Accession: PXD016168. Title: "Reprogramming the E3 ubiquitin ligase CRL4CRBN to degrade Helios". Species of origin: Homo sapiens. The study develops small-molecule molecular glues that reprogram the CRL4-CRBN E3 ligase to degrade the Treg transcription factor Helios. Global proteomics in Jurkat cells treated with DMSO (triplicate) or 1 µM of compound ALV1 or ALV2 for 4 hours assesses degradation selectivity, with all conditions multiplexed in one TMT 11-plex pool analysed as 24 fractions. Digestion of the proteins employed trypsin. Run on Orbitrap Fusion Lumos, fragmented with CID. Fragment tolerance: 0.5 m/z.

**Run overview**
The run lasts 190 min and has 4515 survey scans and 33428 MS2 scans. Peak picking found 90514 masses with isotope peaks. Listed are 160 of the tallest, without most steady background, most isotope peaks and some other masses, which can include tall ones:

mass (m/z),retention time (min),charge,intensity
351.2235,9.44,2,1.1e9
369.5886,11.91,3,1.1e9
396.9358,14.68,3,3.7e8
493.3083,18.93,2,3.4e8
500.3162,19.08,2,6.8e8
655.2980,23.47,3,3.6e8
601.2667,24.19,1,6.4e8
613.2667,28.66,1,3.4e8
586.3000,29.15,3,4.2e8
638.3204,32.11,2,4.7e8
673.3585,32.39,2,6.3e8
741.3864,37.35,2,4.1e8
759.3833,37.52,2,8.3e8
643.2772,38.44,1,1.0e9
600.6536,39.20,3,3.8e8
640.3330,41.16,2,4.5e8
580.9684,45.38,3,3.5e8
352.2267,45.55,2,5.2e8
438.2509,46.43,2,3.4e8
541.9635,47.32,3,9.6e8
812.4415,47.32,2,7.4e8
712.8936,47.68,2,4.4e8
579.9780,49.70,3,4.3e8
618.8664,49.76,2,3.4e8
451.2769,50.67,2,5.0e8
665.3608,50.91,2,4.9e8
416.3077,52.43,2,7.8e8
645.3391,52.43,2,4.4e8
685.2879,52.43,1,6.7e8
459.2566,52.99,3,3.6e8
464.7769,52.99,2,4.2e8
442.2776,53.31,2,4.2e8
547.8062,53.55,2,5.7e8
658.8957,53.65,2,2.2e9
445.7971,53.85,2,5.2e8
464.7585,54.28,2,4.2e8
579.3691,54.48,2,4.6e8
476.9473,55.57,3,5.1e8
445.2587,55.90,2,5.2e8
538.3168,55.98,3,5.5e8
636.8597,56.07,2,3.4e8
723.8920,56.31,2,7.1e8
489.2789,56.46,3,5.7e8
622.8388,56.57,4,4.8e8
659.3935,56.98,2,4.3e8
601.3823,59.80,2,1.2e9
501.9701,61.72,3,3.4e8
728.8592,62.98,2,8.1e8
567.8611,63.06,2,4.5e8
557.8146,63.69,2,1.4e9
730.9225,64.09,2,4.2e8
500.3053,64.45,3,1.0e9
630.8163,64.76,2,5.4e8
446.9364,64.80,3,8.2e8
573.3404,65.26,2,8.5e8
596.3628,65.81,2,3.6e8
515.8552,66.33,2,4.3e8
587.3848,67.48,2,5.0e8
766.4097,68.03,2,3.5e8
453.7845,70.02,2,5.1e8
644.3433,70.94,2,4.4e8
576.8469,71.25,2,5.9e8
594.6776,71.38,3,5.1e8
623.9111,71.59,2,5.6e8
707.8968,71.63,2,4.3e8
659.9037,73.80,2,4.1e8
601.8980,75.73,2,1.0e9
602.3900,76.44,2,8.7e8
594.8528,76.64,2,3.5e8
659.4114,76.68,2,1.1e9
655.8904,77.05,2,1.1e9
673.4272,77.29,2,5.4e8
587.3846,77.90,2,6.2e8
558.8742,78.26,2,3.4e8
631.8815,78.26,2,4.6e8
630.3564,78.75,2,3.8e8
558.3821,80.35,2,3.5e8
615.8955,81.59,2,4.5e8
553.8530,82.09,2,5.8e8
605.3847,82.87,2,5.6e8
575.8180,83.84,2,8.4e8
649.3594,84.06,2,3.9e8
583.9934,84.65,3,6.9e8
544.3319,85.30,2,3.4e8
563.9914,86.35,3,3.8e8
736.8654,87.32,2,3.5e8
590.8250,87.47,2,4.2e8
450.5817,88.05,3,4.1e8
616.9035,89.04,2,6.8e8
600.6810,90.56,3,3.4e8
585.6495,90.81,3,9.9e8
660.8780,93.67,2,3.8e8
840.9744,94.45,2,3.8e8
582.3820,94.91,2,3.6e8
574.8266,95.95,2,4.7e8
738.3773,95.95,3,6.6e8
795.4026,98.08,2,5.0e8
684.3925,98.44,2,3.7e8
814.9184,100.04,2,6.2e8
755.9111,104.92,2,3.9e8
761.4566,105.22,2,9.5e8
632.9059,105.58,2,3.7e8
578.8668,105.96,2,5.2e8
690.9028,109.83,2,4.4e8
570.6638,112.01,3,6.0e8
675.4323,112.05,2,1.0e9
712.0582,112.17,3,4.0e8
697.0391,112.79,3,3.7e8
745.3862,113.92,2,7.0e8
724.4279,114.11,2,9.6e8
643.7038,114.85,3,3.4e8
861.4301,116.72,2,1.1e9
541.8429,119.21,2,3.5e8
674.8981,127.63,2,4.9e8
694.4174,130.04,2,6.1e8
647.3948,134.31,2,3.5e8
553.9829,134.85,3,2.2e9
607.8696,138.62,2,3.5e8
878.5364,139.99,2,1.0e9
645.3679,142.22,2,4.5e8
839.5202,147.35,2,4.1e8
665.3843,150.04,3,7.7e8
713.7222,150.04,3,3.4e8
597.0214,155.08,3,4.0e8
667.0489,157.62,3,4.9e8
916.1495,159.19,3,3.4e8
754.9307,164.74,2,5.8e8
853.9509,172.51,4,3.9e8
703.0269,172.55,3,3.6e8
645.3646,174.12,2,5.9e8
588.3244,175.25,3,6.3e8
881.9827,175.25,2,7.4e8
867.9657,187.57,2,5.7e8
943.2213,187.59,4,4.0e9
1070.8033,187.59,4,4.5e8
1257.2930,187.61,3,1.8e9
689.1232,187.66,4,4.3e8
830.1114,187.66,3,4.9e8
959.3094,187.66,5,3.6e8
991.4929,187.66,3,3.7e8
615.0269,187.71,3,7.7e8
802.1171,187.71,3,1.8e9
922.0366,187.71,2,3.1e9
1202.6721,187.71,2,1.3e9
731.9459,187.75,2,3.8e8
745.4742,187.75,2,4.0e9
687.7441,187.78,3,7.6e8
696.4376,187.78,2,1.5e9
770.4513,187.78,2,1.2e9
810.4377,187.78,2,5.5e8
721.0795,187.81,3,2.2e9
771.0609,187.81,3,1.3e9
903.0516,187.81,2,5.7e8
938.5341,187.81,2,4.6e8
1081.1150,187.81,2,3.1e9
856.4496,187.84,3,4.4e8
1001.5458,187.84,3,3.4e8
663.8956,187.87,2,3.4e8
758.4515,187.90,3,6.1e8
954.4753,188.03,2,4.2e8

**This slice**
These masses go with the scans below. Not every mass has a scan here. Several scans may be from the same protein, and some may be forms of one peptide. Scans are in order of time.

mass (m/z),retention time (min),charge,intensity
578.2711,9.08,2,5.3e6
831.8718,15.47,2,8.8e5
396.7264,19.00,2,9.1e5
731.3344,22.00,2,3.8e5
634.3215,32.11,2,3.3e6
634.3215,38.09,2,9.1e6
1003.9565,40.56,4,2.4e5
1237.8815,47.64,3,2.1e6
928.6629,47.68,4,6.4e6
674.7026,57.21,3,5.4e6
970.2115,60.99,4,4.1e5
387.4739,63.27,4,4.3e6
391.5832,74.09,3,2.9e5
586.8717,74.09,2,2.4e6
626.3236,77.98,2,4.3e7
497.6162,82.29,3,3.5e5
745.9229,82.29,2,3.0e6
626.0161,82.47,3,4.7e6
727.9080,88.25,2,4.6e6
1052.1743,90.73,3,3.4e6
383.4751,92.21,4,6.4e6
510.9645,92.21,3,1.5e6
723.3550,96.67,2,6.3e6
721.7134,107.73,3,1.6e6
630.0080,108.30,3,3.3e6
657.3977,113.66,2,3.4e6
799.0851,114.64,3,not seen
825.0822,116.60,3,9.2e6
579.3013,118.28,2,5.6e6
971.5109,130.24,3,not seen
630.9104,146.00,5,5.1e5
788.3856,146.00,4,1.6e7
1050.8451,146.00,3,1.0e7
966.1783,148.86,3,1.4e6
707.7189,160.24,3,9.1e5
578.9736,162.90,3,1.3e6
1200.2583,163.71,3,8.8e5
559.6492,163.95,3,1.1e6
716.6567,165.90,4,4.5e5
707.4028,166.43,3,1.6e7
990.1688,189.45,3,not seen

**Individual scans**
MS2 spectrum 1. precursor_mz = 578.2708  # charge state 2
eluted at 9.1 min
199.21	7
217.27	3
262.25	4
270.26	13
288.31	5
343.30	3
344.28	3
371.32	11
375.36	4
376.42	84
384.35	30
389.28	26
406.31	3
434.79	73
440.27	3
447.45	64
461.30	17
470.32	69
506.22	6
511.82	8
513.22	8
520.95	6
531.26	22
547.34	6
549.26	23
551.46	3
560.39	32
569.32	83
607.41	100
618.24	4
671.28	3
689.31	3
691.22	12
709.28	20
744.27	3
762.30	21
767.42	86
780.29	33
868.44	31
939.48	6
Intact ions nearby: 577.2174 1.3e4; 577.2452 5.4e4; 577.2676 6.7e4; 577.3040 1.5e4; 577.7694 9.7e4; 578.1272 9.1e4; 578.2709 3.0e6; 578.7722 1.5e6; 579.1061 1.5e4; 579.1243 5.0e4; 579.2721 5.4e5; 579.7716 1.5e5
Matched peaks: none made
Peptide call: not identified

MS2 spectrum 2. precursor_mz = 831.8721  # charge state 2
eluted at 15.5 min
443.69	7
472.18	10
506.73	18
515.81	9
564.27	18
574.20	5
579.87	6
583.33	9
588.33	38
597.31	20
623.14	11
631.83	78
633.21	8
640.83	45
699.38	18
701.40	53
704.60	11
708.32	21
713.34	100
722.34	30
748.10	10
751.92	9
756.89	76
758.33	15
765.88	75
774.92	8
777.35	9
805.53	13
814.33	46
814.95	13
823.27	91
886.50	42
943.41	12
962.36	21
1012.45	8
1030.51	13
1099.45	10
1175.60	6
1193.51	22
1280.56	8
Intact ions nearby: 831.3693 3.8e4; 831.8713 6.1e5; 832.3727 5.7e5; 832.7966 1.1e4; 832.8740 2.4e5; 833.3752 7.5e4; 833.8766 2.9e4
Matched peaks: 823.27 -> prec-H2O 2+, 765.88 -> b12 2+, 701.40 -> b4, 640.83 -> b10 2+, 886.50 -> b6, 722.34 -> b11 2+, 1193.51 -> b9, 962.36 -> y9, 597.31 -> b9 2+, 564.27 -> b3, 758.33 -> b5, 1030.51 -> b8, 943.41 -> b7, 1099.45 -> y10, 472.18 -> b7 2+, 777.35 -> y7, 515.81 -> b8 2+, 1012.45 -> b8-H2O, 1280.56 -> b10, 633.21 -> y5, 443.69 -> b6 2+, 1175.60 -> b9-H2O
Peptide call: (tmt)-GYNHGQGSYSYSN (99%)
Source protein: Interleukin enhancer-binding factor 3 (ILF3, Q12906)

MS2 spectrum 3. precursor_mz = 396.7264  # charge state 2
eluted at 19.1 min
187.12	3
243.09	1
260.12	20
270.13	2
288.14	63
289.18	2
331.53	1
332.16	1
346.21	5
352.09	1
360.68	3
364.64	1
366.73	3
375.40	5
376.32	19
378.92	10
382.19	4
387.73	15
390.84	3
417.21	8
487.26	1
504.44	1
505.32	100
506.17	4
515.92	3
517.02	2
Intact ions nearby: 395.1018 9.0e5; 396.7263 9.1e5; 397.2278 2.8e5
Matched peaks: none made
Peptide call: no confident match

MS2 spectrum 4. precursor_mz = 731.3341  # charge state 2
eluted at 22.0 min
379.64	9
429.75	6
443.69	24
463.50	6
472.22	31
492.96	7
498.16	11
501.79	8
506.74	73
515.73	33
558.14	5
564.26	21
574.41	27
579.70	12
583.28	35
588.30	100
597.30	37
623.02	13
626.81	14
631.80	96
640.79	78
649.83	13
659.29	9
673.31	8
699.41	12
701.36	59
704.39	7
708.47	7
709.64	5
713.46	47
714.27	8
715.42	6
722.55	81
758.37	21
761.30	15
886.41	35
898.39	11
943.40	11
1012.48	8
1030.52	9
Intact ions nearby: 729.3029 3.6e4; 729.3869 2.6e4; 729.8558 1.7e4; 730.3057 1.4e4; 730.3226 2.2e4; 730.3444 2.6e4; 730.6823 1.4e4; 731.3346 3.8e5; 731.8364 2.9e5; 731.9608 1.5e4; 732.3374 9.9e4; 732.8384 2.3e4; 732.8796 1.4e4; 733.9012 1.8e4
Compared with scan 2, this peptide measures about 201.08 Da lighter. Shared peaks include scan 2's b6, b6 2+, b7, b7 2+, b8, b8 2+, b9 2+ and b10 2+. Moved by the same mass: scan 2's y9 to 761.30 (y7 here), y10 to 898.39 (y8 here).
Matched peaks: 588.30 -> y10 2+, 722.55 -> prec-H2O 2+, 640.79 -> b10 2+, 506.74 -> y9 2+, 701.36 -> b4, 597.30 -> b9 2+, 886.41 -> b6, 515.73 -> b8 2+, 472.22 -> b7 2+, 443.69 -> b6 2+, 564.26 -> b3, 758.37 -> b5, 761.30 -> y7, 898.39 -> y8, 943.40 -> b7, 379.64 -> b5 2+, 1030.52 -> b8, 673.31 -> a4, 704.39 -> y6, 558.14 -> y5-H2O
Peptide call: (tmt)-GYNHGQGSYSY (99%)
Source protein: Interleukin enhancer-binding factor 3 (ILF3, Q12906)

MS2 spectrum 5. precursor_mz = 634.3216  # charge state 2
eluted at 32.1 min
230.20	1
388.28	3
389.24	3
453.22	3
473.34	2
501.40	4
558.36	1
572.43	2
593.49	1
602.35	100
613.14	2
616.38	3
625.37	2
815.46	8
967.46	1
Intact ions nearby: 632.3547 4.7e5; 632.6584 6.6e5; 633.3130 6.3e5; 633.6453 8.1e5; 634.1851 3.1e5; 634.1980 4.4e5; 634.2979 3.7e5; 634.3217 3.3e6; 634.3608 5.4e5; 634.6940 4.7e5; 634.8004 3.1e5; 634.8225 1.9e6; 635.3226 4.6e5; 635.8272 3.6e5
Matched peaks: 815.46 -> b6, 453.22 -> y3, 388.28 -> b2, 625.37 -> prec-H2O 2+, 572.43 -> b4, 967.46 -> y8
Peptide call: (tmt)-ASALQDMM(ox)R (45%); else (tmt)-ASALQDM(ox)MR (45%)
These differ only in where the modification sits.
Source protein: Exportin-T (XPOT, O43592)

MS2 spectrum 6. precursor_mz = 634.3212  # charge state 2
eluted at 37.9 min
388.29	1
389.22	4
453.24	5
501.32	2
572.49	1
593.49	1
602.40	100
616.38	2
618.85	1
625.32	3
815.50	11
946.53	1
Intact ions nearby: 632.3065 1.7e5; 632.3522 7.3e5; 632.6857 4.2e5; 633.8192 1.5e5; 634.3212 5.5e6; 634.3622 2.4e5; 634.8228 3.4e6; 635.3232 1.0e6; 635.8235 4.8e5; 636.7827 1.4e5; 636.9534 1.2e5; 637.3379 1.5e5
Matched peaks: 815.50 -> b6, 453.24 -> y3, 625.32 -> prec-H2O 2+, 388.29 -> b2, 572.49 -> b4, 946.53 -> b7
Peptide call: (tmt)-ASALQDMM(ox)R (75%); else (tmt)-ASALQDM(ox)MR (15%)
These differ only in where the modification sits.
Source protein: Exportin-T (XPOT, O43592)

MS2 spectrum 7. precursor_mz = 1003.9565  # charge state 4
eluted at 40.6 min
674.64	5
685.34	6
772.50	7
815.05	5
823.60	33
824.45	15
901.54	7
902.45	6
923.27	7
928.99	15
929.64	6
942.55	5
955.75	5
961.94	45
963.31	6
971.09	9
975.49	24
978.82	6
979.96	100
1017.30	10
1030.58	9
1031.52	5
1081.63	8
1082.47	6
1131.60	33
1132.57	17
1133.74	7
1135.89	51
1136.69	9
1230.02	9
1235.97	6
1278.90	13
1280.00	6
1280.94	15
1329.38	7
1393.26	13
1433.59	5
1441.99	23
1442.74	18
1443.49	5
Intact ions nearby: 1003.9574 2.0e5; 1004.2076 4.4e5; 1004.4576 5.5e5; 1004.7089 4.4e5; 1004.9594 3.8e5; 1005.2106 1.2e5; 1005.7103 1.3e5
Matched peaks: 979.96 -> prec-H3PO4 4+, 1135.89 -> b21-H3PO4 2+, 823.60 -> y14 2+, 1131.60 -> b9, 1441.99 -> y26 2+, 1132.57 -> b9 13C, 1278.90 -> y23 2+, 1393.26 -> y25 2+, 1017.30 -> b18 2+, 1030.58 -> b8, 1081.63 -> y9, 1329.38 -> y24 2+, 772.50 -> b6, 901.54 -> b7, 685.34 -> b5, 1082.47 -> y9 13C, 1031.52 -> b8 13C
Peptide call: (tmt)-VGVEASEETPQTSSSSARPGT(ph)PSDHQSQEASQFER (20%); else (tmt)-VGVEASEETPQTSS(ph)SSARPGTPSDHQSQEASQFER (10%); else (tmt)-VGVEASEETPQTS(ph)SSSARPGTPSDHQSQEASQFER (10%); else (tmt)-VGVEASEETPQTSSS(ph)SARPGTPSDHQSQEASQFER (10%); else other (50%)
These differ only in where the modification sits.
Source protein: GRB10-interacting GYF protein 2 (GIGYF2, Q6Y7W6), if the peptide is right

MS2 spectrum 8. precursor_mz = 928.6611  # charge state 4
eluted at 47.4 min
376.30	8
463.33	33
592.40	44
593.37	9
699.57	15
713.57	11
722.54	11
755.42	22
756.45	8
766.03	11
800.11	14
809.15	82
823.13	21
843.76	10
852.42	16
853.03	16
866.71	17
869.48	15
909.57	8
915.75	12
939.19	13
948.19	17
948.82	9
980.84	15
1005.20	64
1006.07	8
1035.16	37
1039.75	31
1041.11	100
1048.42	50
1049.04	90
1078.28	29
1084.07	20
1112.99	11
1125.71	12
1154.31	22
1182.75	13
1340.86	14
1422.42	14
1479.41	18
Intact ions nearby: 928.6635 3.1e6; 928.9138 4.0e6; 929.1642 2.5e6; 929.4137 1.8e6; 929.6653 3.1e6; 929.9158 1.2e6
Matched peaks: 809.15 -> y14 2+, 1005.20 -> b16 2+, 1048.42 -> b17 2+, 592.40 -> y3, 463.33 -> y2, 1039.75 -> b17-H2O 2+, 1154.31 -> b20 2+, 755.42 -> y4, 823.13 -> b13 2+, 1479.41 -> b27 2+, 866.71 -> b14 2+, 948.19 -> b15 2+, 852.42 -> y15 2+ or y5-NH3, 869.48 -> y5, 1340.86 -> b25 2+, 1422.42 -> b26 2+, 1182.75 -> b21 2+, 939.19 -> b15-H2O 2+, 1125.71 -> b19 2+, 722.54 -> b11 2+, 766.03 -> b12 2+, 593.37 -> y3 13C, 756.45 -> y4 13C, 909.57 -> y16 2+, 376.30 -> y1
Peptide call: (tmt)-GYNHGQGSYSYSNSYNSPGGGGGSDYNYESK(tmt) (99%)
Source protein: Interleukin enhancer-binding factor 3 (ILF3, Q12906)

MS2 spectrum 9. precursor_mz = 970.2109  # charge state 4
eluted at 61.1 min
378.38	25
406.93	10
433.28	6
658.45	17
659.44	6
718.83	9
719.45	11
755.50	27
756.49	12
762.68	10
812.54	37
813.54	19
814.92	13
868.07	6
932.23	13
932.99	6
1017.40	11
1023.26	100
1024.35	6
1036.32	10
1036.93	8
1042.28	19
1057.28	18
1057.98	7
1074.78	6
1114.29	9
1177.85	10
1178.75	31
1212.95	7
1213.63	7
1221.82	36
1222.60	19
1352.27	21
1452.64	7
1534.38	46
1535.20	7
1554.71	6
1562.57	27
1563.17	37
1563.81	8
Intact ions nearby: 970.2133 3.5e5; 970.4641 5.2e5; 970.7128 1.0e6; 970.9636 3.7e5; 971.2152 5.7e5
Matched peaks: 812.54 -> y6, 1221.82 -> b20 2+, 755.50 -> y5, 1562.57 -> b26 2+, 378.38 -> y5 2+, 813.54 -> y6 13C, 1057.28 -> b17 2+, 658.45 -> y4, 932.23 -> b15 2+, 756.49 -> y5 13C, 406.93 -> y6 2+, 1177.85 -> b19 2+, 762.68 -> y12 2+, 718.83 -> y11 2+, 1114.29 -> b18 2+, 1452.64 -> b24 2+, 868.07 -> b14 2+, 433.28 -> y2, 659.44 -> y4 13C
Peptide call: (tmt)-PSYGSGYQSHQGQQQSYNQSPYSNYGPPQGK(tmt) (90%)
Source protein: Interleukin enhancer-binding factor 3 (ILF3, Q12906)

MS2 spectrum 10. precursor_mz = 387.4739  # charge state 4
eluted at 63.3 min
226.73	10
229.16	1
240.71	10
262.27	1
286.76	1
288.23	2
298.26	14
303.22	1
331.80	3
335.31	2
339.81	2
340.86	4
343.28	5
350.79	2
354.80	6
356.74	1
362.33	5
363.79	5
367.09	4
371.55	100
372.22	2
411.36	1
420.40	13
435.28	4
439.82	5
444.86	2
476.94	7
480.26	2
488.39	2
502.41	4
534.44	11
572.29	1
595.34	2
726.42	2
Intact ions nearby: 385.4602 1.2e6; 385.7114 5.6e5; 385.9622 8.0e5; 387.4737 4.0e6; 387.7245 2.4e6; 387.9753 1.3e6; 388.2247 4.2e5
Matched peaks: 371.55 -> b8 3+, 298.26 -> b3 2+, 420.40 -> y7 2+, 534.44 -> y9 2+, 240.71 -> b2 2+, 476.94 -> y8 2+, 363.79 -> y6 2+, 343.28 -> b1, 439.82 -> b6 2+, 435.28 -> y3, 335.31 -> y5 2+, 488.39 -> b7 2+, 726.42 -> y6
Peptide call: (tmt)-LHDLLGPHM(ox)LR (99%)
Source protein: Chromodomain-helicase-DNA-binding protein 3 (CHD3, Q12873) (or a close relative)

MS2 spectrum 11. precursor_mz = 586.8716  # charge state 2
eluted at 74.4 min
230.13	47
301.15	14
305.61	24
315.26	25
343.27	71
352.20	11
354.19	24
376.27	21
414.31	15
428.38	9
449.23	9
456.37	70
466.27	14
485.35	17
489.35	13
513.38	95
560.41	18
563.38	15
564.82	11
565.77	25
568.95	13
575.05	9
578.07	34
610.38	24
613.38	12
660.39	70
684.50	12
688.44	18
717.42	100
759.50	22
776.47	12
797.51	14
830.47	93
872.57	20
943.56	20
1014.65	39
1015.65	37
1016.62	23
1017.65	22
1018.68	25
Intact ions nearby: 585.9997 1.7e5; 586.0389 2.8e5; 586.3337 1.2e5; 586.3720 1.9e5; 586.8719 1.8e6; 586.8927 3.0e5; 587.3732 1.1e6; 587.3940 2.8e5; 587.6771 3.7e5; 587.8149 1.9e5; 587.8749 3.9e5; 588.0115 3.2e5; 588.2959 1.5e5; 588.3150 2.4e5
Matched peaks: 717.42 -> y7, 513.38 -> b3, 830.47 -> y8, 343.27 -> b1, 456.37 -> b2, 660.39 -> y6, 578.07 -> prec-H2O 2+, 315.26 -> a1, 610.38 -> b4, 485.35 -> a3, 563.38 -> y5, 466.27 -> y4, 352.20 -> y3-NH3, 449.23 -> y4-NH3, 428.38 -> a2
Peptide call: (tmt)-LLGPPPPPR (99%)
Source protein: Serine/threonine-protein phosphatase 1 regulatory subunit 10 (PPP1R10, Q96QC0)

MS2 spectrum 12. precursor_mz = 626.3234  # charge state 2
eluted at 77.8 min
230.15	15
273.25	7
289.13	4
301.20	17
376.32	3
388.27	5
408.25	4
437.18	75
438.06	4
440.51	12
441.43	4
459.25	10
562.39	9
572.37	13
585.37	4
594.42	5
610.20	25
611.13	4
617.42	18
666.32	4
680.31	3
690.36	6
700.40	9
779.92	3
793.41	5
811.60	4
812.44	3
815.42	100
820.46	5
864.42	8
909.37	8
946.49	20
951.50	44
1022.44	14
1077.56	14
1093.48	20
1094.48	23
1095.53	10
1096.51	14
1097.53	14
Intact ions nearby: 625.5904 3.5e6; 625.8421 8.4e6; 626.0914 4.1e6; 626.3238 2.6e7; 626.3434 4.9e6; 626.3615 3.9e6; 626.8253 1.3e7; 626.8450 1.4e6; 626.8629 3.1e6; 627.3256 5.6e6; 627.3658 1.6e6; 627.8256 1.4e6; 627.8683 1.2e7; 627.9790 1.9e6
Matched peaks: 815.42 -> b6, 437.18 -> y3, 951.50 -> y8, 946.49 -> b7, 617.42 -> prec-H2O 2+, 301.20 -> b1, 1077.56 -> b8, 572.37 -> b4, 459.25 -> b3, 700.40 -> b5, 864.42 -> y7, 273.25 -> a1, 388.27 -> b2, 793.41 -> y6, 289.13 -> y2-NH3, 438.06 -> y3 13C, 680.31 -> y5
Peptide call: (tmt)-ASALQDMMR (99%)
Source protein: Exportin-T (XPOT, O43592)

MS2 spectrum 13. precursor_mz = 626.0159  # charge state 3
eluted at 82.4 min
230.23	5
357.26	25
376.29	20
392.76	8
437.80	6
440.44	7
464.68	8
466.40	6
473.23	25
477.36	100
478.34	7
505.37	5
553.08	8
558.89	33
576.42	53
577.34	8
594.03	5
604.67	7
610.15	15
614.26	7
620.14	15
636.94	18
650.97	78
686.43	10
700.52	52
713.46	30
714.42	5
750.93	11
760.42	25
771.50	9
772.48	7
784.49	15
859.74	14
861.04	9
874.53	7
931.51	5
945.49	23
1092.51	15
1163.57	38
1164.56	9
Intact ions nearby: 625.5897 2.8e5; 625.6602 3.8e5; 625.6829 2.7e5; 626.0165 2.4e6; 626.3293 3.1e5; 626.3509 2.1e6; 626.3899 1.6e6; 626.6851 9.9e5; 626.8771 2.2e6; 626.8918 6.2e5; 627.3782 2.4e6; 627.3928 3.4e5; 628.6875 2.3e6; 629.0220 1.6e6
Matched peaks: 477.36 -> y2, 650.97 -> b10 2+, 576.42 -> y3, 700.52 -> b11 2+, 1163.57 -> b9, 558.89 -> y8 2+, 713.46 -> y4, 357.26 -> y4 2+, 473.23 -> b7 2+, 760.42 -> b5, 945.49 -> b7, 376.29 -> y1, 1092.51 -> b8, 784.49 -> y5, 620.14 -> prec-H2O 3+, 750.93 -> b12 2+, 1164.56 -> b9 13C, 392.76 -> y5 2+, 577.34 -> y3 13C, 874.53 -> b6, 478.34 -> y2 13C, 466.40 -> y6 2+, 437.80 -> b6 2+, 714.42 -> y4 13C, 931.51 -> y6
Peptide call: (tmt)-TSNLDNAFAHVTK(tmt) (99%)
Source protein: Guanine nucleotide exchange factor subunit RIC1 (RIC1, Q4ADV7)

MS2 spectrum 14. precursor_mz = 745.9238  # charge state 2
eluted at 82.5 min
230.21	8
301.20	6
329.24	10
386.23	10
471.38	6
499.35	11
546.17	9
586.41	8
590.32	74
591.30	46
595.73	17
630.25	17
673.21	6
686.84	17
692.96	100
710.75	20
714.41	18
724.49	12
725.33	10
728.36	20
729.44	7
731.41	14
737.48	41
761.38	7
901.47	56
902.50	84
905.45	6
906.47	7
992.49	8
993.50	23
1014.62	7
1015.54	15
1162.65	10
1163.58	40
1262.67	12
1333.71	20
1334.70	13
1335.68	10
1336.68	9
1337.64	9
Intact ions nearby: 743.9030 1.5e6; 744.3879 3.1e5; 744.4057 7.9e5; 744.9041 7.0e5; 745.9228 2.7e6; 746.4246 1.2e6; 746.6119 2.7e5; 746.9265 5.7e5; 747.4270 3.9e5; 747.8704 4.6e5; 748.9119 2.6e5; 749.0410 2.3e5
Matched peaks: 590.32 -> y5, 901.47 -> b7, 499.35 -> b3, 386.23 -> b2, 1162.65 -> y11, 329.24 -> b1, 992.49 -> y9, 586.41 -> b4, 1014.62 -> b8, 905.45 -> y8, 471.38 -> a3, 301.20 -> a1, 673.21 -> b5
Peptide call: (tmt)-VGISSIDISQSR (99%)
Source protein: Proline-rich protein 11 (PRR11, Q96HE9)

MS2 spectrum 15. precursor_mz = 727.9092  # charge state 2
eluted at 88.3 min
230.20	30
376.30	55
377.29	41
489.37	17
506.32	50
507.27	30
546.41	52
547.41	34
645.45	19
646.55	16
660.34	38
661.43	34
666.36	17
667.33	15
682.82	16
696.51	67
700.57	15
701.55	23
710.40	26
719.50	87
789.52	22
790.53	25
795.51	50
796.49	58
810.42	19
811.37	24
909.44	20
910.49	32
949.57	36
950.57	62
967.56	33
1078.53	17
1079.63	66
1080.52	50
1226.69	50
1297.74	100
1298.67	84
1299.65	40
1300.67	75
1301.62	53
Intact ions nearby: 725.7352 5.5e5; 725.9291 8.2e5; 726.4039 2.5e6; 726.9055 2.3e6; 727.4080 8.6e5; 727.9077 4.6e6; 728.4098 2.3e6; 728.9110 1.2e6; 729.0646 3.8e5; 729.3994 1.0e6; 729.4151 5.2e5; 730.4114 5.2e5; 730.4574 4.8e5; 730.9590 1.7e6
Matched peaks: 1079.63 -> b8, 376.30 -> y1, 546.41 -> y3, 506.32 -> b2, 1080.52 -> b8 13C, 949.57 -> y7, 789.52 -> y6, 909.44 -> b6, 645.45 -> y4, 810.42 -> b5, 489.37 -> y2, 1078.53 -> y8, 666.36 -> b3
Peptide call: (tmt)-FEC(cam)GSVGLK(tmt) (99%)
Source protein: Peptide-N(4)-(N-acetyl-beta-glucosaminyl)asparagine amidase (NGLY1, Q96IV0)

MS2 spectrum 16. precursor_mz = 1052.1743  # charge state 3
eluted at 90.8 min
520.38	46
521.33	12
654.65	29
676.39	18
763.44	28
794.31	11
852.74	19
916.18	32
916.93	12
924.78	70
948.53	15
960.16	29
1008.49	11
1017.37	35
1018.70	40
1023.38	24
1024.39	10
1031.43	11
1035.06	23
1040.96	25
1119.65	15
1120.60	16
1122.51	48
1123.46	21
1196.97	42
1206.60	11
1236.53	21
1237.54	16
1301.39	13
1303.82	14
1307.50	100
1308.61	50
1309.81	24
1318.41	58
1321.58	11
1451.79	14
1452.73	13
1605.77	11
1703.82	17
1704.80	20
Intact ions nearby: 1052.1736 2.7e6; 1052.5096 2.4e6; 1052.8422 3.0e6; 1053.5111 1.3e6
Matched peaks: 1307.50 -> b10, 924.78 -> y17 2+, 1318.41 -> b24 2+, 1308.61 -> b10 13C, 1122.51 -> b8, 520.38 -> y3, 1196.97 -> b21 2+, 1018.70 -> b17 2+, 1017.37 -> y19 2+, 960.16 -> y18 2+, 763.44 -> y6, 1023.38 -> b7, 1236.53 -> b9, 1123.46 -> b8 13C, 1704.80 -> b14 13C, 852.74 -> b14 2+, 676.39 -> y5, 1703.82 -> b14, 1237.54 -> b9 13C, 948.53 -> y8, 1119.65 -> y10, 1451.79 -> y13, 1452.73 -> y13 13C, 521.33 -> y3 13C, 1008.49 -> y19-NH3 2+ or y19-H2O 2+, 1206.60 -> y11, 1024.39 -> b7 13C
Peptide call: (tmt)-SNC(cam)C(cam)NSAVNAPSLVMNSGNNASGVSGK(tmt) (90%)
Source protein: Ankyrin repeat domain-containing protein 50 (ANKRD50, Q9ULJ7)

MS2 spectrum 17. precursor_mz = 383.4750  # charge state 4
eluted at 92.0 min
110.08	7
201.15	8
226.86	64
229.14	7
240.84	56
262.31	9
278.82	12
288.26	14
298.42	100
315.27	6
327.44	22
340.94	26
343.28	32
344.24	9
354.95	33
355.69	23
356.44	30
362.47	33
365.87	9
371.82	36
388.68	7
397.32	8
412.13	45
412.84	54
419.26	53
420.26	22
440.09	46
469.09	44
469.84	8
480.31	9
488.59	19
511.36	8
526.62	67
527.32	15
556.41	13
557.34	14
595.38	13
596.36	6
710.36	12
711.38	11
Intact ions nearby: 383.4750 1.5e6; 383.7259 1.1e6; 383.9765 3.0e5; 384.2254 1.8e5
Relative to scan 10, the neutral mass is about 16.00 Da lighter. Recurring here: that scan's b1, b2 2+, b3 2+, b6 2+, b7 2+ and b8 3+. Moved by the same mass, divided by the ion's charge: scan 10's y3 to 419.26, y5 2+ to 327.44, y6 to 710.36, y6 2+ to 355.69, y7 2+ to 412.13.
Matched peaks: 298.42 -> b3 2+, 526.62 -> y9 2+, 240.84 -> b2 2+, 419.26 -> y3, 440.09 -> b6 2+, 412.13 -> y7 2+, 469.09 -> y8 2+, 371.82 -> b8 3+, 354.95 -> b4 2+, 343.28 -> b1, 355.69 -> y6 2+, 327.44 -> y5 2+, 488.59 -> b7 2+, 288.26 -> y2, 556.41 -> y4, 595.38 -> b3, 710.36 -> y6, 278.82 -> y4 2+, 480.31 -> b2, 110.08 -> immonium H, 596.36 -> b3 13C, 315.27 -> a1
Peptide call: (tmt)-LHDLLGPHMLR (99%)
Source protein: Chromodomain-helicase-DNA-binding protein 3 (CHD3, Q12873) (or a close relative)

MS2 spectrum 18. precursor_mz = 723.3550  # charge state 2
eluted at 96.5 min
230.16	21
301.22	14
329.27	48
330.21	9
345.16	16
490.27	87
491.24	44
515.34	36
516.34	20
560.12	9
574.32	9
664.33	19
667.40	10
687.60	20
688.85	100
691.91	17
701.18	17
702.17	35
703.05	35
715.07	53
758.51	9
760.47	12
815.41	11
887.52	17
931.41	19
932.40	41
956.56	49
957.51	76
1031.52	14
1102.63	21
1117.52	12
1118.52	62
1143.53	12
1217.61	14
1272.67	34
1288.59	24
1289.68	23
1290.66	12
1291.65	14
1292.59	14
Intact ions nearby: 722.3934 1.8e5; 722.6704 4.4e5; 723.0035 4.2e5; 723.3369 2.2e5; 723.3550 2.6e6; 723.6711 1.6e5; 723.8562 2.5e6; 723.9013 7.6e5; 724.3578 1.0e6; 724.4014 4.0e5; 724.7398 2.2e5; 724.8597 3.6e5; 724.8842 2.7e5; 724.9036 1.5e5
Matched peaks: 490.27 -> y3, 956.56 -> b6, 329.27 -> b1, 515.34 -> b2, 931.41 -> y7, 301.22 -> a1, 1117.52 -> y8
Peptide call: (tmt)-VWPDNDWER (90%)
Source protein: U11/U12 small nuclear ribonucleoprotein 35 kDa protein (SNRNP35, Q16560)

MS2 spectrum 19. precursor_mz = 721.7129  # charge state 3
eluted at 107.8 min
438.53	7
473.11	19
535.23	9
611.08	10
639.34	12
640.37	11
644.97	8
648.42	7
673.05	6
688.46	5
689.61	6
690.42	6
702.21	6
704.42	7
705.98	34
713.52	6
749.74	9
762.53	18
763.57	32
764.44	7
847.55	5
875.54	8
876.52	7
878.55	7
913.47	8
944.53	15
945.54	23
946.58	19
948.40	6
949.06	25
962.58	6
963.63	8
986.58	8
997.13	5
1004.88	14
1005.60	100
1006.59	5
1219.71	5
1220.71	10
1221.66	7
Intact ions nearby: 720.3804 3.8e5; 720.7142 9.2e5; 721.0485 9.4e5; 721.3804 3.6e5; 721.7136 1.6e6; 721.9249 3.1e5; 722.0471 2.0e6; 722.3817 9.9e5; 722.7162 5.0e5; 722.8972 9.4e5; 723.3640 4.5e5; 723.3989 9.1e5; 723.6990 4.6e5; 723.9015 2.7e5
Matched peaks: 945.54 -> b7-NH3, 473.11 -> y9 2+, 762.53 -> b5, 944.53 -> y9, 1004.88 -> b17 2+, 639.34 -> y6, 535.23 -> b3, 644.97 -> y12 2+, 875.54 -> b6, 648.42 -> b4, 962.58 -> b7, 1219.71 -> b9
Peptide call: (tmt)-AAYLNLSQEPAHPAMALH (99%)
Source protein: Chromodomain-helicase-DNA-binding protein 3 (CHD3, Q12873)

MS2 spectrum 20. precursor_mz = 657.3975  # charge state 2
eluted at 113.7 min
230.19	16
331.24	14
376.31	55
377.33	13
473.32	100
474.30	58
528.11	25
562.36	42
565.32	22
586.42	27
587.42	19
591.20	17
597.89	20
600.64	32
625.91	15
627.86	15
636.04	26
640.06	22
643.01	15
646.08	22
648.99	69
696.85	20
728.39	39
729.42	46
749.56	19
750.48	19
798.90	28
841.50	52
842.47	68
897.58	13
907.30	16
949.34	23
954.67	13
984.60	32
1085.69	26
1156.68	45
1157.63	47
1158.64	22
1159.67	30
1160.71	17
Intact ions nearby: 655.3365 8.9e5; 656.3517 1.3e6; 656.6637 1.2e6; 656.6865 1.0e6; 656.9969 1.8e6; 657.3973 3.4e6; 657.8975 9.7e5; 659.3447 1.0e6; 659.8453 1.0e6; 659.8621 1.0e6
Matched peaks: 473.32 -> y2, 376.31 -> y1, 841.50 -> b5, 728.39 -> b4, 586.42 -> y3, 565.32 -> b3, 749.56 -> y4, 331.24 -> b1, 377.33 -> y1 13C
Peptide call: (tmt)-TSFYLPK(tmt) (98%)
Source protein: Ras association domain-containing protein 1 (RASSF1, Q9NS23)

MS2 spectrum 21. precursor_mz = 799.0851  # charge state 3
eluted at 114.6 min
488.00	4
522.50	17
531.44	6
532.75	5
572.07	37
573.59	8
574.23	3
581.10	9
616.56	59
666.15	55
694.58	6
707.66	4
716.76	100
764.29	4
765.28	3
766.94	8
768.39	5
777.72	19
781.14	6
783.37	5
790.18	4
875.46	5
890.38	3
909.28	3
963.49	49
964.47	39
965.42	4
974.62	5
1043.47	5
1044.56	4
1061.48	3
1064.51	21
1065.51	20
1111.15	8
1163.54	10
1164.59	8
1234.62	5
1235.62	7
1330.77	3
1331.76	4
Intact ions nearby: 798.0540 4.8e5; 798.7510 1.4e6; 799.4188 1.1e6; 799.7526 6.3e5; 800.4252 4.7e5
Matched peaks: none made
Peptide call: none found

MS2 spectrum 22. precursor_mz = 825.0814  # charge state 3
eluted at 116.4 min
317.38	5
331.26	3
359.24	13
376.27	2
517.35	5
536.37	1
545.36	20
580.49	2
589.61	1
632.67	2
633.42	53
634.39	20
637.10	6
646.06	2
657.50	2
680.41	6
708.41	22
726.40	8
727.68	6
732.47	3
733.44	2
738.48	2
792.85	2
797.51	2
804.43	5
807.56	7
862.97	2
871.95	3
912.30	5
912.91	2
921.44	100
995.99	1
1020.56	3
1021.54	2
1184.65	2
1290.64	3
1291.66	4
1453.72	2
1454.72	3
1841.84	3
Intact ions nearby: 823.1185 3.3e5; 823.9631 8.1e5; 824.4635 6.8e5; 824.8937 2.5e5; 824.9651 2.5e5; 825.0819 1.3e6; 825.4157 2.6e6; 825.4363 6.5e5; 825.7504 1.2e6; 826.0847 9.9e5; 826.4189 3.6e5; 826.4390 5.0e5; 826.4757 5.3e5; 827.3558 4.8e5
Matched peaks: 921.44 -> b14 2+, 633.42 -> y3, 634.39 -> y3 13C, 359.24 -> y1-NH3, 807.56 -> b12 2+, 317.38 -> y3 2+, 732.47 -> y4, 1454.72 -> y10, 1290.64 -> b10, 1020.56 -> y6, 1453.72 -> b11, 1021.54 -> y6 13C, 657.50 -> b4, 376.27 -> y1, 733.44 -> y4 13C, 536.37 -> y2
Peptide call: (tmt)-VTNIC(cam)SDGTLYC(cam)QVPC(cam)K(tmt) (99%)
Source protein: Tudor domain-containing protein 7 (TDRD7, Q8NHU6)

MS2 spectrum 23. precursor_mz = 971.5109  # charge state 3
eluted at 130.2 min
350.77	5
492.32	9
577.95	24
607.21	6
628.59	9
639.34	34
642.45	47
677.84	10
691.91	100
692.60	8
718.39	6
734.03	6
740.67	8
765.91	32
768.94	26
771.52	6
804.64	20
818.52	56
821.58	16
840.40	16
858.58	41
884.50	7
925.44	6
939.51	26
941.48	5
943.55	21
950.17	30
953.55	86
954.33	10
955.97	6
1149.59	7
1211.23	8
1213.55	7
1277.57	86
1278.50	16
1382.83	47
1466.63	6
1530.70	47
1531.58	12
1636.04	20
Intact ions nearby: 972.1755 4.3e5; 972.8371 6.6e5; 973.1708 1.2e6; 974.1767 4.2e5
Matched peaks: 691.91 -> b8 2+, 1277.57 -> y11, 818.52 -> b11 2+, 1382.83 -> b8, 642.45 -> b7 2+, 1530.70 -> y14, 639.34 -> y11 2+, 765.91 -> y14 2+, 768.94 -> b10 2+, 577.95 -> b6 2+, 1636.04 -> b11, 1278.50 -> y11 13C, 1531.58 -> y14 13C, 492.32 -> y4, 1211.23 -> b18 2+, 740.67 -> b9 2+, 718.39 -> y6, 350.77 -> b2 2+
Peptide call: (tmt)-K(tmt)IPLEDEVPGVPGEM(ox)EPEPGYR (90%)
Source protein: Chromodomain-helicase-DNA-binding protein 3 (CHD3, Q12873)

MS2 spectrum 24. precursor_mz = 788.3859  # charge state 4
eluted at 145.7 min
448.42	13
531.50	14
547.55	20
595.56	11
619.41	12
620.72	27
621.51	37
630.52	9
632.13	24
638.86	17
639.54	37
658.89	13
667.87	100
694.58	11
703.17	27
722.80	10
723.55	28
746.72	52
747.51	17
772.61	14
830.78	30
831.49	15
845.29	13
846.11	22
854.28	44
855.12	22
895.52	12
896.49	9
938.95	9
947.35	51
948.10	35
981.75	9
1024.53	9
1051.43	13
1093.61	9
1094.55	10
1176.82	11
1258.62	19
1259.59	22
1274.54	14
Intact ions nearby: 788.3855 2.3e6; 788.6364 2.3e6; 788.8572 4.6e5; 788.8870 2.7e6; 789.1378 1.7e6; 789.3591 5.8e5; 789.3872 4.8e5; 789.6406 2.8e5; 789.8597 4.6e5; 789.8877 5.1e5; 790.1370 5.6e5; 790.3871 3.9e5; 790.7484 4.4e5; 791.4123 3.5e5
Matched peaks: 746.72 -> y11 2+, 947.35 -> y6 or y14 2+, 854.28 -> y13 2+, 830.78 -> b12 2+, 1259.59 -> y9-NH3, 1258.62 -> b9, 638.86 -> y9 2+, 531.50 -> y7 2+, 895.52 -> b6, 619.41 -> b4, 595.56 -> y8 2+, 1094.55 -> b8-NH3, 1093.61 -> b8-H2O or b17-H2O 2+, 1024.53 -> b7, 981.75 -> b15 2+, 896.49 -> b6 13C
Peptide call: (tmt)-SSSQYIESFWQSSQSQNFTAHDK(tmt) (99%)
Source protein: Torsin-1A-interacting protein 1 (TOR1AIP1, Q5JTV8)

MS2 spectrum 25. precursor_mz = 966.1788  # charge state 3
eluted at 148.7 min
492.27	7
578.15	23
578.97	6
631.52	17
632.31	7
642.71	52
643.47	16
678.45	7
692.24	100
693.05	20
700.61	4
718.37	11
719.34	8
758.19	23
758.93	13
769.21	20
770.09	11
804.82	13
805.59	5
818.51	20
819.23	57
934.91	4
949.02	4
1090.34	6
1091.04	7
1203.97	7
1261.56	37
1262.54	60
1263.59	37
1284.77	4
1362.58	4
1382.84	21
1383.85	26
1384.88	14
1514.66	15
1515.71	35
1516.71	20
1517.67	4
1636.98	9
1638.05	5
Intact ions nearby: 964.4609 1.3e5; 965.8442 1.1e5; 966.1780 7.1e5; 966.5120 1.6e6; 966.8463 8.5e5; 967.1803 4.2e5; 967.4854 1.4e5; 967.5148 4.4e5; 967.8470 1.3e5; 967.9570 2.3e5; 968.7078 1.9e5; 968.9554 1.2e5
Compared with scan 23, the neutral mass is about 16.00 Da lighter. Recurring here: scan 23's b6 2+, b7 2+, b8, b8 2+, b10 2+, b11 2+, y4 and y6. Shifted by that mass, divided by the ion's charge: scan 23's y11 to 1261.56, y11 2+ to 631.52, y14 to 1514.66, y14 2+ to 758.19.
Matched peaks: 692.24 -> b8 2+, 642.71 -> b7 2+, 1261.56 -> y11, 758.19 -> y14 2+, 578.15 -> b6 2+, 1382.84 -> b8, 769.21 -> b10 2+, 818.51 -> b11 2+, 631.52 -> y11 2+, 1514.66 -> y14, 718.37 -> y6, 492.27 -> y4, 700.61 -> b2
Peptide call: (tmt)-K(tmt)IPLEDEVPGVPGEMEPEPGYR (90%)
Source protein: Chromodomain-helicase-DNA-binding protein 3 (CHD3, Q12873)

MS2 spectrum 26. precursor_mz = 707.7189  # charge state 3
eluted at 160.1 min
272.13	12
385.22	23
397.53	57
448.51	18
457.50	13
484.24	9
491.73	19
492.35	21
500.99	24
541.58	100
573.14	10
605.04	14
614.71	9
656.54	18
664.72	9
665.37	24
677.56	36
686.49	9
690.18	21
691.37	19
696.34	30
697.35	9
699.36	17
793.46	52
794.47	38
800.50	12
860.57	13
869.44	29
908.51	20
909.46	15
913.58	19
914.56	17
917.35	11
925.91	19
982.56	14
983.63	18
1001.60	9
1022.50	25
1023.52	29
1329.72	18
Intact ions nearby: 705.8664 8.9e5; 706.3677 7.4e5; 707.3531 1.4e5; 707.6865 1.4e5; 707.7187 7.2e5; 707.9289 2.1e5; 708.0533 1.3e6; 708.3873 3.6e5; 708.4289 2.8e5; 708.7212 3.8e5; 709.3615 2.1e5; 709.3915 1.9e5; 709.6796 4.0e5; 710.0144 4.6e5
Matched peaks: 541.58 -> b9-H2O 2+, 397.53 -> y7 2+, 793.46 -> y7, 696.34 -> y6, 869.44 -> b15 2+, 1022.50 -> y9, 500.99 -> b8 2+, 385.22 -> y3, 908.51 -> y8, 913.58 -> b7, 925.91 -> b16 2+, 699.36 -> b5, 982.56 -> b8-H2O, 605.04 -> y11 2+, 457.50 -> b7 2+, 800.50 -> b6, 272.13 -> y2, 697.35 -> y6 13C, 664.72 -> b11 2+, 484.24 -> y4
Peptide call: (tmt)-VLAGETLSVNDPPDVLD(-h2o)R (85%); else other (15%)
Source protein: Interleukin enhancer-binding factor 3 (ILF3, Q12906)

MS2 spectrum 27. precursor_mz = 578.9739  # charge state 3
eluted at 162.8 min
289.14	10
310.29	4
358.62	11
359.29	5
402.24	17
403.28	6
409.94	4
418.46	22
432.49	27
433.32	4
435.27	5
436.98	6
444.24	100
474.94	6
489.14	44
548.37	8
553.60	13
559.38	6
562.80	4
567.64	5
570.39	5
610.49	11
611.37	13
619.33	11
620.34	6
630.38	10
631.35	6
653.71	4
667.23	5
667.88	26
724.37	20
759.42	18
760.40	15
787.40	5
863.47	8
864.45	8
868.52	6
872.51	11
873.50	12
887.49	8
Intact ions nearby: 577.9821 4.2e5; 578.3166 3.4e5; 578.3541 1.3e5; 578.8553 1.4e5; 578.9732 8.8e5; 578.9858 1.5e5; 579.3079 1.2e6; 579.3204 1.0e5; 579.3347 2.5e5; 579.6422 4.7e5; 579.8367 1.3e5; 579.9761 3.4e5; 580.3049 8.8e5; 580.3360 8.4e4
Matched peaks: 489.14 -> b6 2+, 724.37 -> b10 2+, 759.42 -> y6, 402.24 -> y3, 553.60 -> b7 2+, 619.33 -> b3, 872.51 -> y7, 630.38 -> y5, 289.14 -> y2, 863.47 -> b5, 403.28 -> y3 13C, 620.34 -> b3 13C, 436.98 -> y7 2+
Peptide call: (tmt)-QM(ox)NPFIEDILNR (90%)
Source protein: Exportin-T (XPOT, O43592)

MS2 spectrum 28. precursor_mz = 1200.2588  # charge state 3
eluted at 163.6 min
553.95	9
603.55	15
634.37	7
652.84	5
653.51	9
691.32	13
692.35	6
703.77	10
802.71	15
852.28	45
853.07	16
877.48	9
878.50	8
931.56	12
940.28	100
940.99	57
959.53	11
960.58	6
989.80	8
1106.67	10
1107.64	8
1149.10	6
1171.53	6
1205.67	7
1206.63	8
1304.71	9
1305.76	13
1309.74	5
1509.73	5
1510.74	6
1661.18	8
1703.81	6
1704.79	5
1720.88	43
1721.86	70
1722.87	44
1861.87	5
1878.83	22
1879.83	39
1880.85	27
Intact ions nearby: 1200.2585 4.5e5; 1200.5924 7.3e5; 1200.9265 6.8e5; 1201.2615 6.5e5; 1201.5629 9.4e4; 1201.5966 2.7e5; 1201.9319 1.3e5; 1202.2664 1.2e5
Matched peaks: 940.28 -> y18 2+, 1720.88 -> b14, 1878.83 -> y18, 603.55 -> b9 2+, 691.32 -> y6, 959.53 -> b7, 1106.67 -> y10, 1304.71 -> b10, 877.48 -> y8, 553.95 -> y10 2+ or b8 2+, 1107.64 -> y10 13C, 989.80 -> y19 2+, 634.37 -> b4, 1205.67 -> b9, 960.58 -> b7 13C, 692.35 -> y6 13C, 1703.81 -> b31-H2O 2+, 1509.73 -> y14, 1861.87 -> y18-NH3, 652.84 -> b10 2+
Peptide call: (tmt)-STESPIDFVVTDTVPGSQSNSDTQSVQSTISR (90%)
Source protein: E3 ubiquitin-protein ligase pellino homolog 1 (PELI1, Q96FA3)

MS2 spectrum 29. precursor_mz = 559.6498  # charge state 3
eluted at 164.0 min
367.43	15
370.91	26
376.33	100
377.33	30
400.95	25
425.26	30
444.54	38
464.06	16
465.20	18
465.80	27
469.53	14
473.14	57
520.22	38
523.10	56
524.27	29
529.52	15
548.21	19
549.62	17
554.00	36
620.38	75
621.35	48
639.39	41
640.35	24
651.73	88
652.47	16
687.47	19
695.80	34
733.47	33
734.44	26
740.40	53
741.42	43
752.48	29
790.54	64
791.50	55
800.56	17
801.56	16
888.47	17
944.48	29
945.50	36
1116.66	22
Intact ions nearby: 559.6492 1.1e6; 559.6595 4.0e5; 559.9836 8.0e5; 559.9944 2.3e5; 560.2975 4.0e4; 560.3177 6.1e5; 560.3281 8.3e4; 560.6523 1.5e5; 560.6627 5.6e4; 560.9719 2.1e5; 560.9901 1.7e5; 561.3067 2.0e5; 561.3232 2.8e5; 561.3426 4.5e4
Matched peaks: 620.38 -> b4, 790.54 -> b6, 740.40 -> y6, 639.39 -> y5, 444.54 -> y7 2+, 554.00 -> prec-H2O 3+, 695.80 -> b11 2+, 733.47 -> b5, 425.26 -> y3, 944.48 -> y8, 370.91 -> y6 2+, 529.52 -> y9 2+, 367.43 -> b5 2+, 469.53 -> b7 2+
Peptide call: (tmt)-VGSFLGFTDVHIR (99%)
Source protein: Guanine nucleotide exchange factor subunit RIC1 (RIC1, Q4ADV7)

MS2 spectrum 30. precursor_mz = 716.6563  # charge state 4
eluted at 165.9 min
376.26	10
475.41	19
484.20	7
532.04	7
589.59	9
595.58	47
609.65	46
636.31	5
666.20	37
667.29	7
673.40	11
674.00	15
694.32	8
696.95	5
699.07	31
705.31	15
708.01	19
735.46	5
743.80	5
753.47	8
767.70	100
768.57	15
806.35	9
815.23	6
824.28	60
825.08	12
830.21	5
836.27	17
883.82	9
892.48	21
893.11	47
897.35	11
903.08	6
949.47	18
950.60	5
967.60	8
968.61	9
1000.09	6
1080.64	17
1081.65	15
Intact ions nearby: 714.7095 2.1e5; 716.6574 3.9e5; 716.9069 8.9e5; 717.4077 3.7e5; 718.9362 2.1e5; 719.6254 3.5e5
Matched peaks: 767.70 -> y11 2+, 824.28 -> y12 2+, 595.58 -> y13 3+, 609.65 -> b9 2+, 666.20 -> b10 2+ or b4, 892.48 -> y13 2+, 949.47 -> b7-H2O or y14 2+, 1080.64 -> b8, 1081.65 -> b8 13C, 673.40 -> y9 2+, 376.26 -> y1, 753.47 -> b5, 967.60 -> b7, 636.31 -> y3, 735.46 -> b5-H2O
Peptide call: (tmt)-EPPLSLTIHLTSPVVREEMEK(tmt) (99%)
Source protein: Interleukin enhancer-binding factor 3 (ILF3, Q12906)

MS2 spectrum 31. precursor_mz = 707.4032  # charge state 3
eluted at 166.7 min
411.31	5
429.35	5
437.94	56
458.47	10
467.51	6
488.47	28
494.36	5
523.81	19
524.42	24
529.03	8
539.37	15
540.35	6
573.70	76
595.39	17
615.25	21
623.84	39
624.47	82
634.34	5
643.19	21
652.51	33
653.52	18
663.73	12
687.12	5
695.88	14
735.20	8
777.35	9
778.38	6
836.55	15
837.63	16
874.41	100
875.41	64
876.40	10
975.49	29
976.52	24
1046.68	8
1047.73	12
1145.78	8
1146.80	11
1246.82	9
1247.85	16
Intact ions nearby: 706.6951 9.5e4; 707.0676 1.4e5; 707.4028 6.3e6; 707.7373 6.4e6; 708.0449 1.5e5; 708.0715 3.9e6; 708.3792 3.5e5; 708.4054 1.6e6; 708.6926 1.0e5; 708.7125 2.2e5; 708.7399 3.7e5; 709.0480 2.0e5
Matched peaks: 874.41 -> y8, 573.70 -> b9 2+, 875.41 -> y8 13C, 437.94 -> y8 2+, 623.84 -> b10 2+, 652.51 -> b4, 975.49 -> y9, 488.47 -> y9 2+, 615.25 -> y5-H2O, 643.19 -> y12 2+, 523.81 -> b8 2+, 653.52 -> b4 13C, 539.37 -> b3, 836.55 -> b6, 1246.82 -> b10, 777.35 -> y7, 735.20 -> y14 2+, 1046.68 -> b8, 1145.78 -> b9, 540.35 -> b3 13C, 467.51 -> b7 2+, 778.38 -> y7 13C
Peptide call: (tmt)-PLVLPSPLVTPGSNSQER (90%)
Source protein: Serine/threonine-protein phosphatase 1 regulatory subunit 10 (PPP1R10, Q96QC0)

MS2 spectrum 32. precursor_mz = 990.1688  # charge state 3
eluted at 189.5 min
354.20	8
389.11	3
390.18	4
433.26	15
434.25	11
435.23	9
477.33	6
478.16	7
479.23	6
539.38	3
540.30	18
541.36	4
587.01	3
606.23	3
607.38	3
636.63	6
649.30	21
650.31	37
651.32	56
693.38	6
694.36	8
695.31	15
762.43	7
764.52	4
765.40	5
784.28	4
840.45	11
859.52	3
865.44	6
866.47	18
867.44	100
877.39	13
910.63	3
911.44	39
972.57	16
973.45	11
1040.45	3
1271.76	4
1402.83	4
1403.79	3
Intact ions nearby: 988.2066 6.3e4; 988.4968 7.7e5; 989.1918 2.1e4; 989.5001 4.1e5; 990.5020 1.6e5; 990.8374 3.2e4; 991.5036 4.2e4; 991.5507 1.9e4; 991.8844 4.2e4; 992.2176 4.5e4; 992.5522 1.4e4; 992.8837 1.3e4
Matched peaks: 649.30 -> y9 2+, 877.39 -> y5, 840.45 -> y13-H2O 2+, 762.43 -> y4, 1271.76 -> b10, 1402.83 -> b11, 859.52 -> y5-H2O, 1403.79 -> b11 13C, 1040.45 -> y6
Peptide call: (tmt)-VLEC(cam)LASGIVMPDGSGIYDPC(cam)EK(tmt) (90%)
Source protein: Interleukin enhancer-binding factor 3 (ILF3, Q12906)

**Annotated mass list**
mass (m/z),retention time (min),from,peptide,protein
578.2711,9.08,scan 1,not assigned,-
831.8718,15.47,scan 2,(tmt)-GYNHGQGSYSYSN,ILF3
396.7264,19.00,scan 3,not assigned,-
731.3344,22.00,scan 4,(tmt)-GYNHGQGSYSY,ILF3
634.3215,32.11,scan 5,(tmt)-ASALQDMM(ox)R (site uncertain),XPOT
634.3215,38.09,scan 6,(tmt)-ASALQDMM(ox)R (site uncertain),XPOT
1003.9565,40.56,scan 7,(tmt)-VGVEASEETPQTSSSSARPGT(ph)PSDHQSQEASQFER (only a guess),"GIGYF2, if the peptide is right"
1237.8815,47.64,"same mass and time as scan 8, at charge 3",(tmt)-GYNHGQGSYSYSNSYNSPGGGGGSDYNYESK(tmt),ILF3
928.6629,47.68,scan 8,(tmt)-GYNHGQGSYSYSNSYNSPGGGGGSDYNYESK(tmt),ILF3
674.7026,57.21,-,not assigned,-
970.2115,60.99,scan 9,(tmt)-PSYGSGYQSHQGQQQSYNQSPYSNYGPPQGK(tmt),ILF3
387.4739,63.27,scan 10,(tmt)-LHDLLGPHM(ox)LR,CHD3 (or a close relative)
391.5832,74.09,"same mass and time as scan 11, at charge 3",(tmt)-LLGPPPPPR,PPP1R10
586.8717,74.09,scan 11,(tmt)-LLGPPPPPR,PPP1R10
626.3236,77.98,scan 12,(tmt)-ASALQDMMR,XPOT
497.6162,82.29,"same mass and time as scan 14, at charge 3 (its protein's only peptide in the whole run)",(tmt)-VGISSIDISQSR,PRR11 (rests on one peptide)
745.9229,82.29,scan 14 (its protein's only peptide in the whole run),(tmt)-VGISSIDISQSR,PRR11 (rests on one peptide)
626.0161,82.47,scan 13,(tmt)-TSNLDNAFAHVTK(tmt),RIC1
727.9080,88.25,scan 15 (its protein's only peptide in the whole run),(tmt)-FEC(cam)GSVGLK(tmt),NGLY1 (rests on one peptide)
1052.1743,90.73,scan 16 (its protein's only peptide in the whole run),(tmt)-SNC(cam)C(cam)NSAVNAPSLVMNSGNNASGVSGK(tmt),ANKRD50 (rests on one peptide)
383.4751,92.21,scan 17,(tmt)-LHDLLGPHMLR,CHD3 (or a close relative)
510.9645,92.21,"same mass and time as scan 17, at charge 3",(tmt)-LHDLLGPHMLR,CHD3 (or a close relative)
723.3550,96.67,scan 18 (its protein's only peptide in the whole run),(tmt)-VWPDNDWER,SNRNP35 (rests on one peptide)
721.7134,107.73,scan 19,(tmt)-AAYLNLSQEPAHPAMALH,CHD3
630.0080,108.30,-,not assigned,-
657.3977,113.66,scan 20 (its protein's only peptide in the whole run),(tmt)-TSFYLPK(tmt),RASSF1 (rests on one peptide)
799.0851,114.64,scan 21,not assigned,-
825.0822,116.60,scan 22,(tmt)-VTNIC(cam)SDGTLYC(cam)QVPC(cam)K(tmt),TDRD7
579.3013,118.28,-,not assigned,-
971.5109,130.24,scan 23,(tmt)-K(tmt)IPLEDEVPGVPGEM(ox)EPEPGYR,CHD3
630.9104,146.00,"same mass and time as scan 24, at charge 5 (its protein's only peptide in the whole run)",(tmt)-SSSQYIESFWQSSQSQNFTAHDK(tmt),TOR1AIP1 (rests on one peptide)
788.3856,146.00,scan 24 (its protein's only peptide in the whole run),(tmt)-SSSQYIESFWQSSQSQNFTAHDK(tmt),TOR1AIP1 (rests on one peptide)
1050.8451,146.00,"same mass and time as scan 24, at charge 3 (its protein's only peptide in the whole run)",(tmt)-SSSQYIESFWQSSQSQNFTAHDK(tmt),TOR1AIP1 (rests on one peptide)
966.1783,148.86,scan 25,(tmt)-K(tmt)IPLEDEVPGVPGEMEPEPGYR,CHD3
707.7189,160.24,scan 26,(tmt)-VLAGETLSVNDPPDVLD(-h2o)R,ILF3
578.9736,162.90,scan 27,(tmt)-QM(ox)NPFIEDILNR,XPOT
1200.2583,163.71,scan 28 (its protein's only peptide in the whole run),(tmt)-STESPIDFVVTDTVPGSQSNSDTQSVQSTISR,PELI1 (rests on one peptide)
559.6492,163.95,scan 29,(tmt)-VGSFLGFTDVHIR,RIC1
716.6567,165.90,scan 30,(tmt)-EPPLSLTIHLTSPVVREEMEK(tmt),ILF3
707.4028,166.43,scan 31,(tmt)-PLVLPSPLVTPGSNSQER,PPP1R10
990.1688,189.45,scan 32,(tmt)-VLEC(cam)LASGIVMPDGSGIYDPC(cam)EK(tmt),ILF3

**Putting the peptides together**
- Scans 2, 4, 8, 9, 26, 30 and 32: 7 peptides of Interleukin enhancer-binding factor 3 (ILF3, Q12906). These scans cover residues 162-200, 275-297, 743-773 and 776-806 of its 894 residues.
- Scans 5, 6, 12 and 27: 2 peptides of Exportin-T (XPOT, O43592). These scans cover residues 475-483 and 558-569 of its 962 residues.
- Scans 10, 17, 19, 23 and 25: 3 peptides of Chromodomain-helicase-DNA-binding protein 3 (CHD3, Q12873). These scans cover residues 956-966, 1614-1635 and 1813-1830 of its 2000 residues. 1 of the peptides could also come from a close relative.
- Scans 11 and 31: 2 peptides of Serine/threonine-protein phosphatase 1 regulatory subunit 10 (PPP1R10, Q96QC0). These scans cover residues 466-483 and 666-674 of its 940 residues.
- Scans 13 and 29: 2 peptides of Guanine nucleotide exchange factor subunit RIC1 (RIC1, Q4ADV7). These scans cover residues 195-207 and 571-583 of its 1423 residues.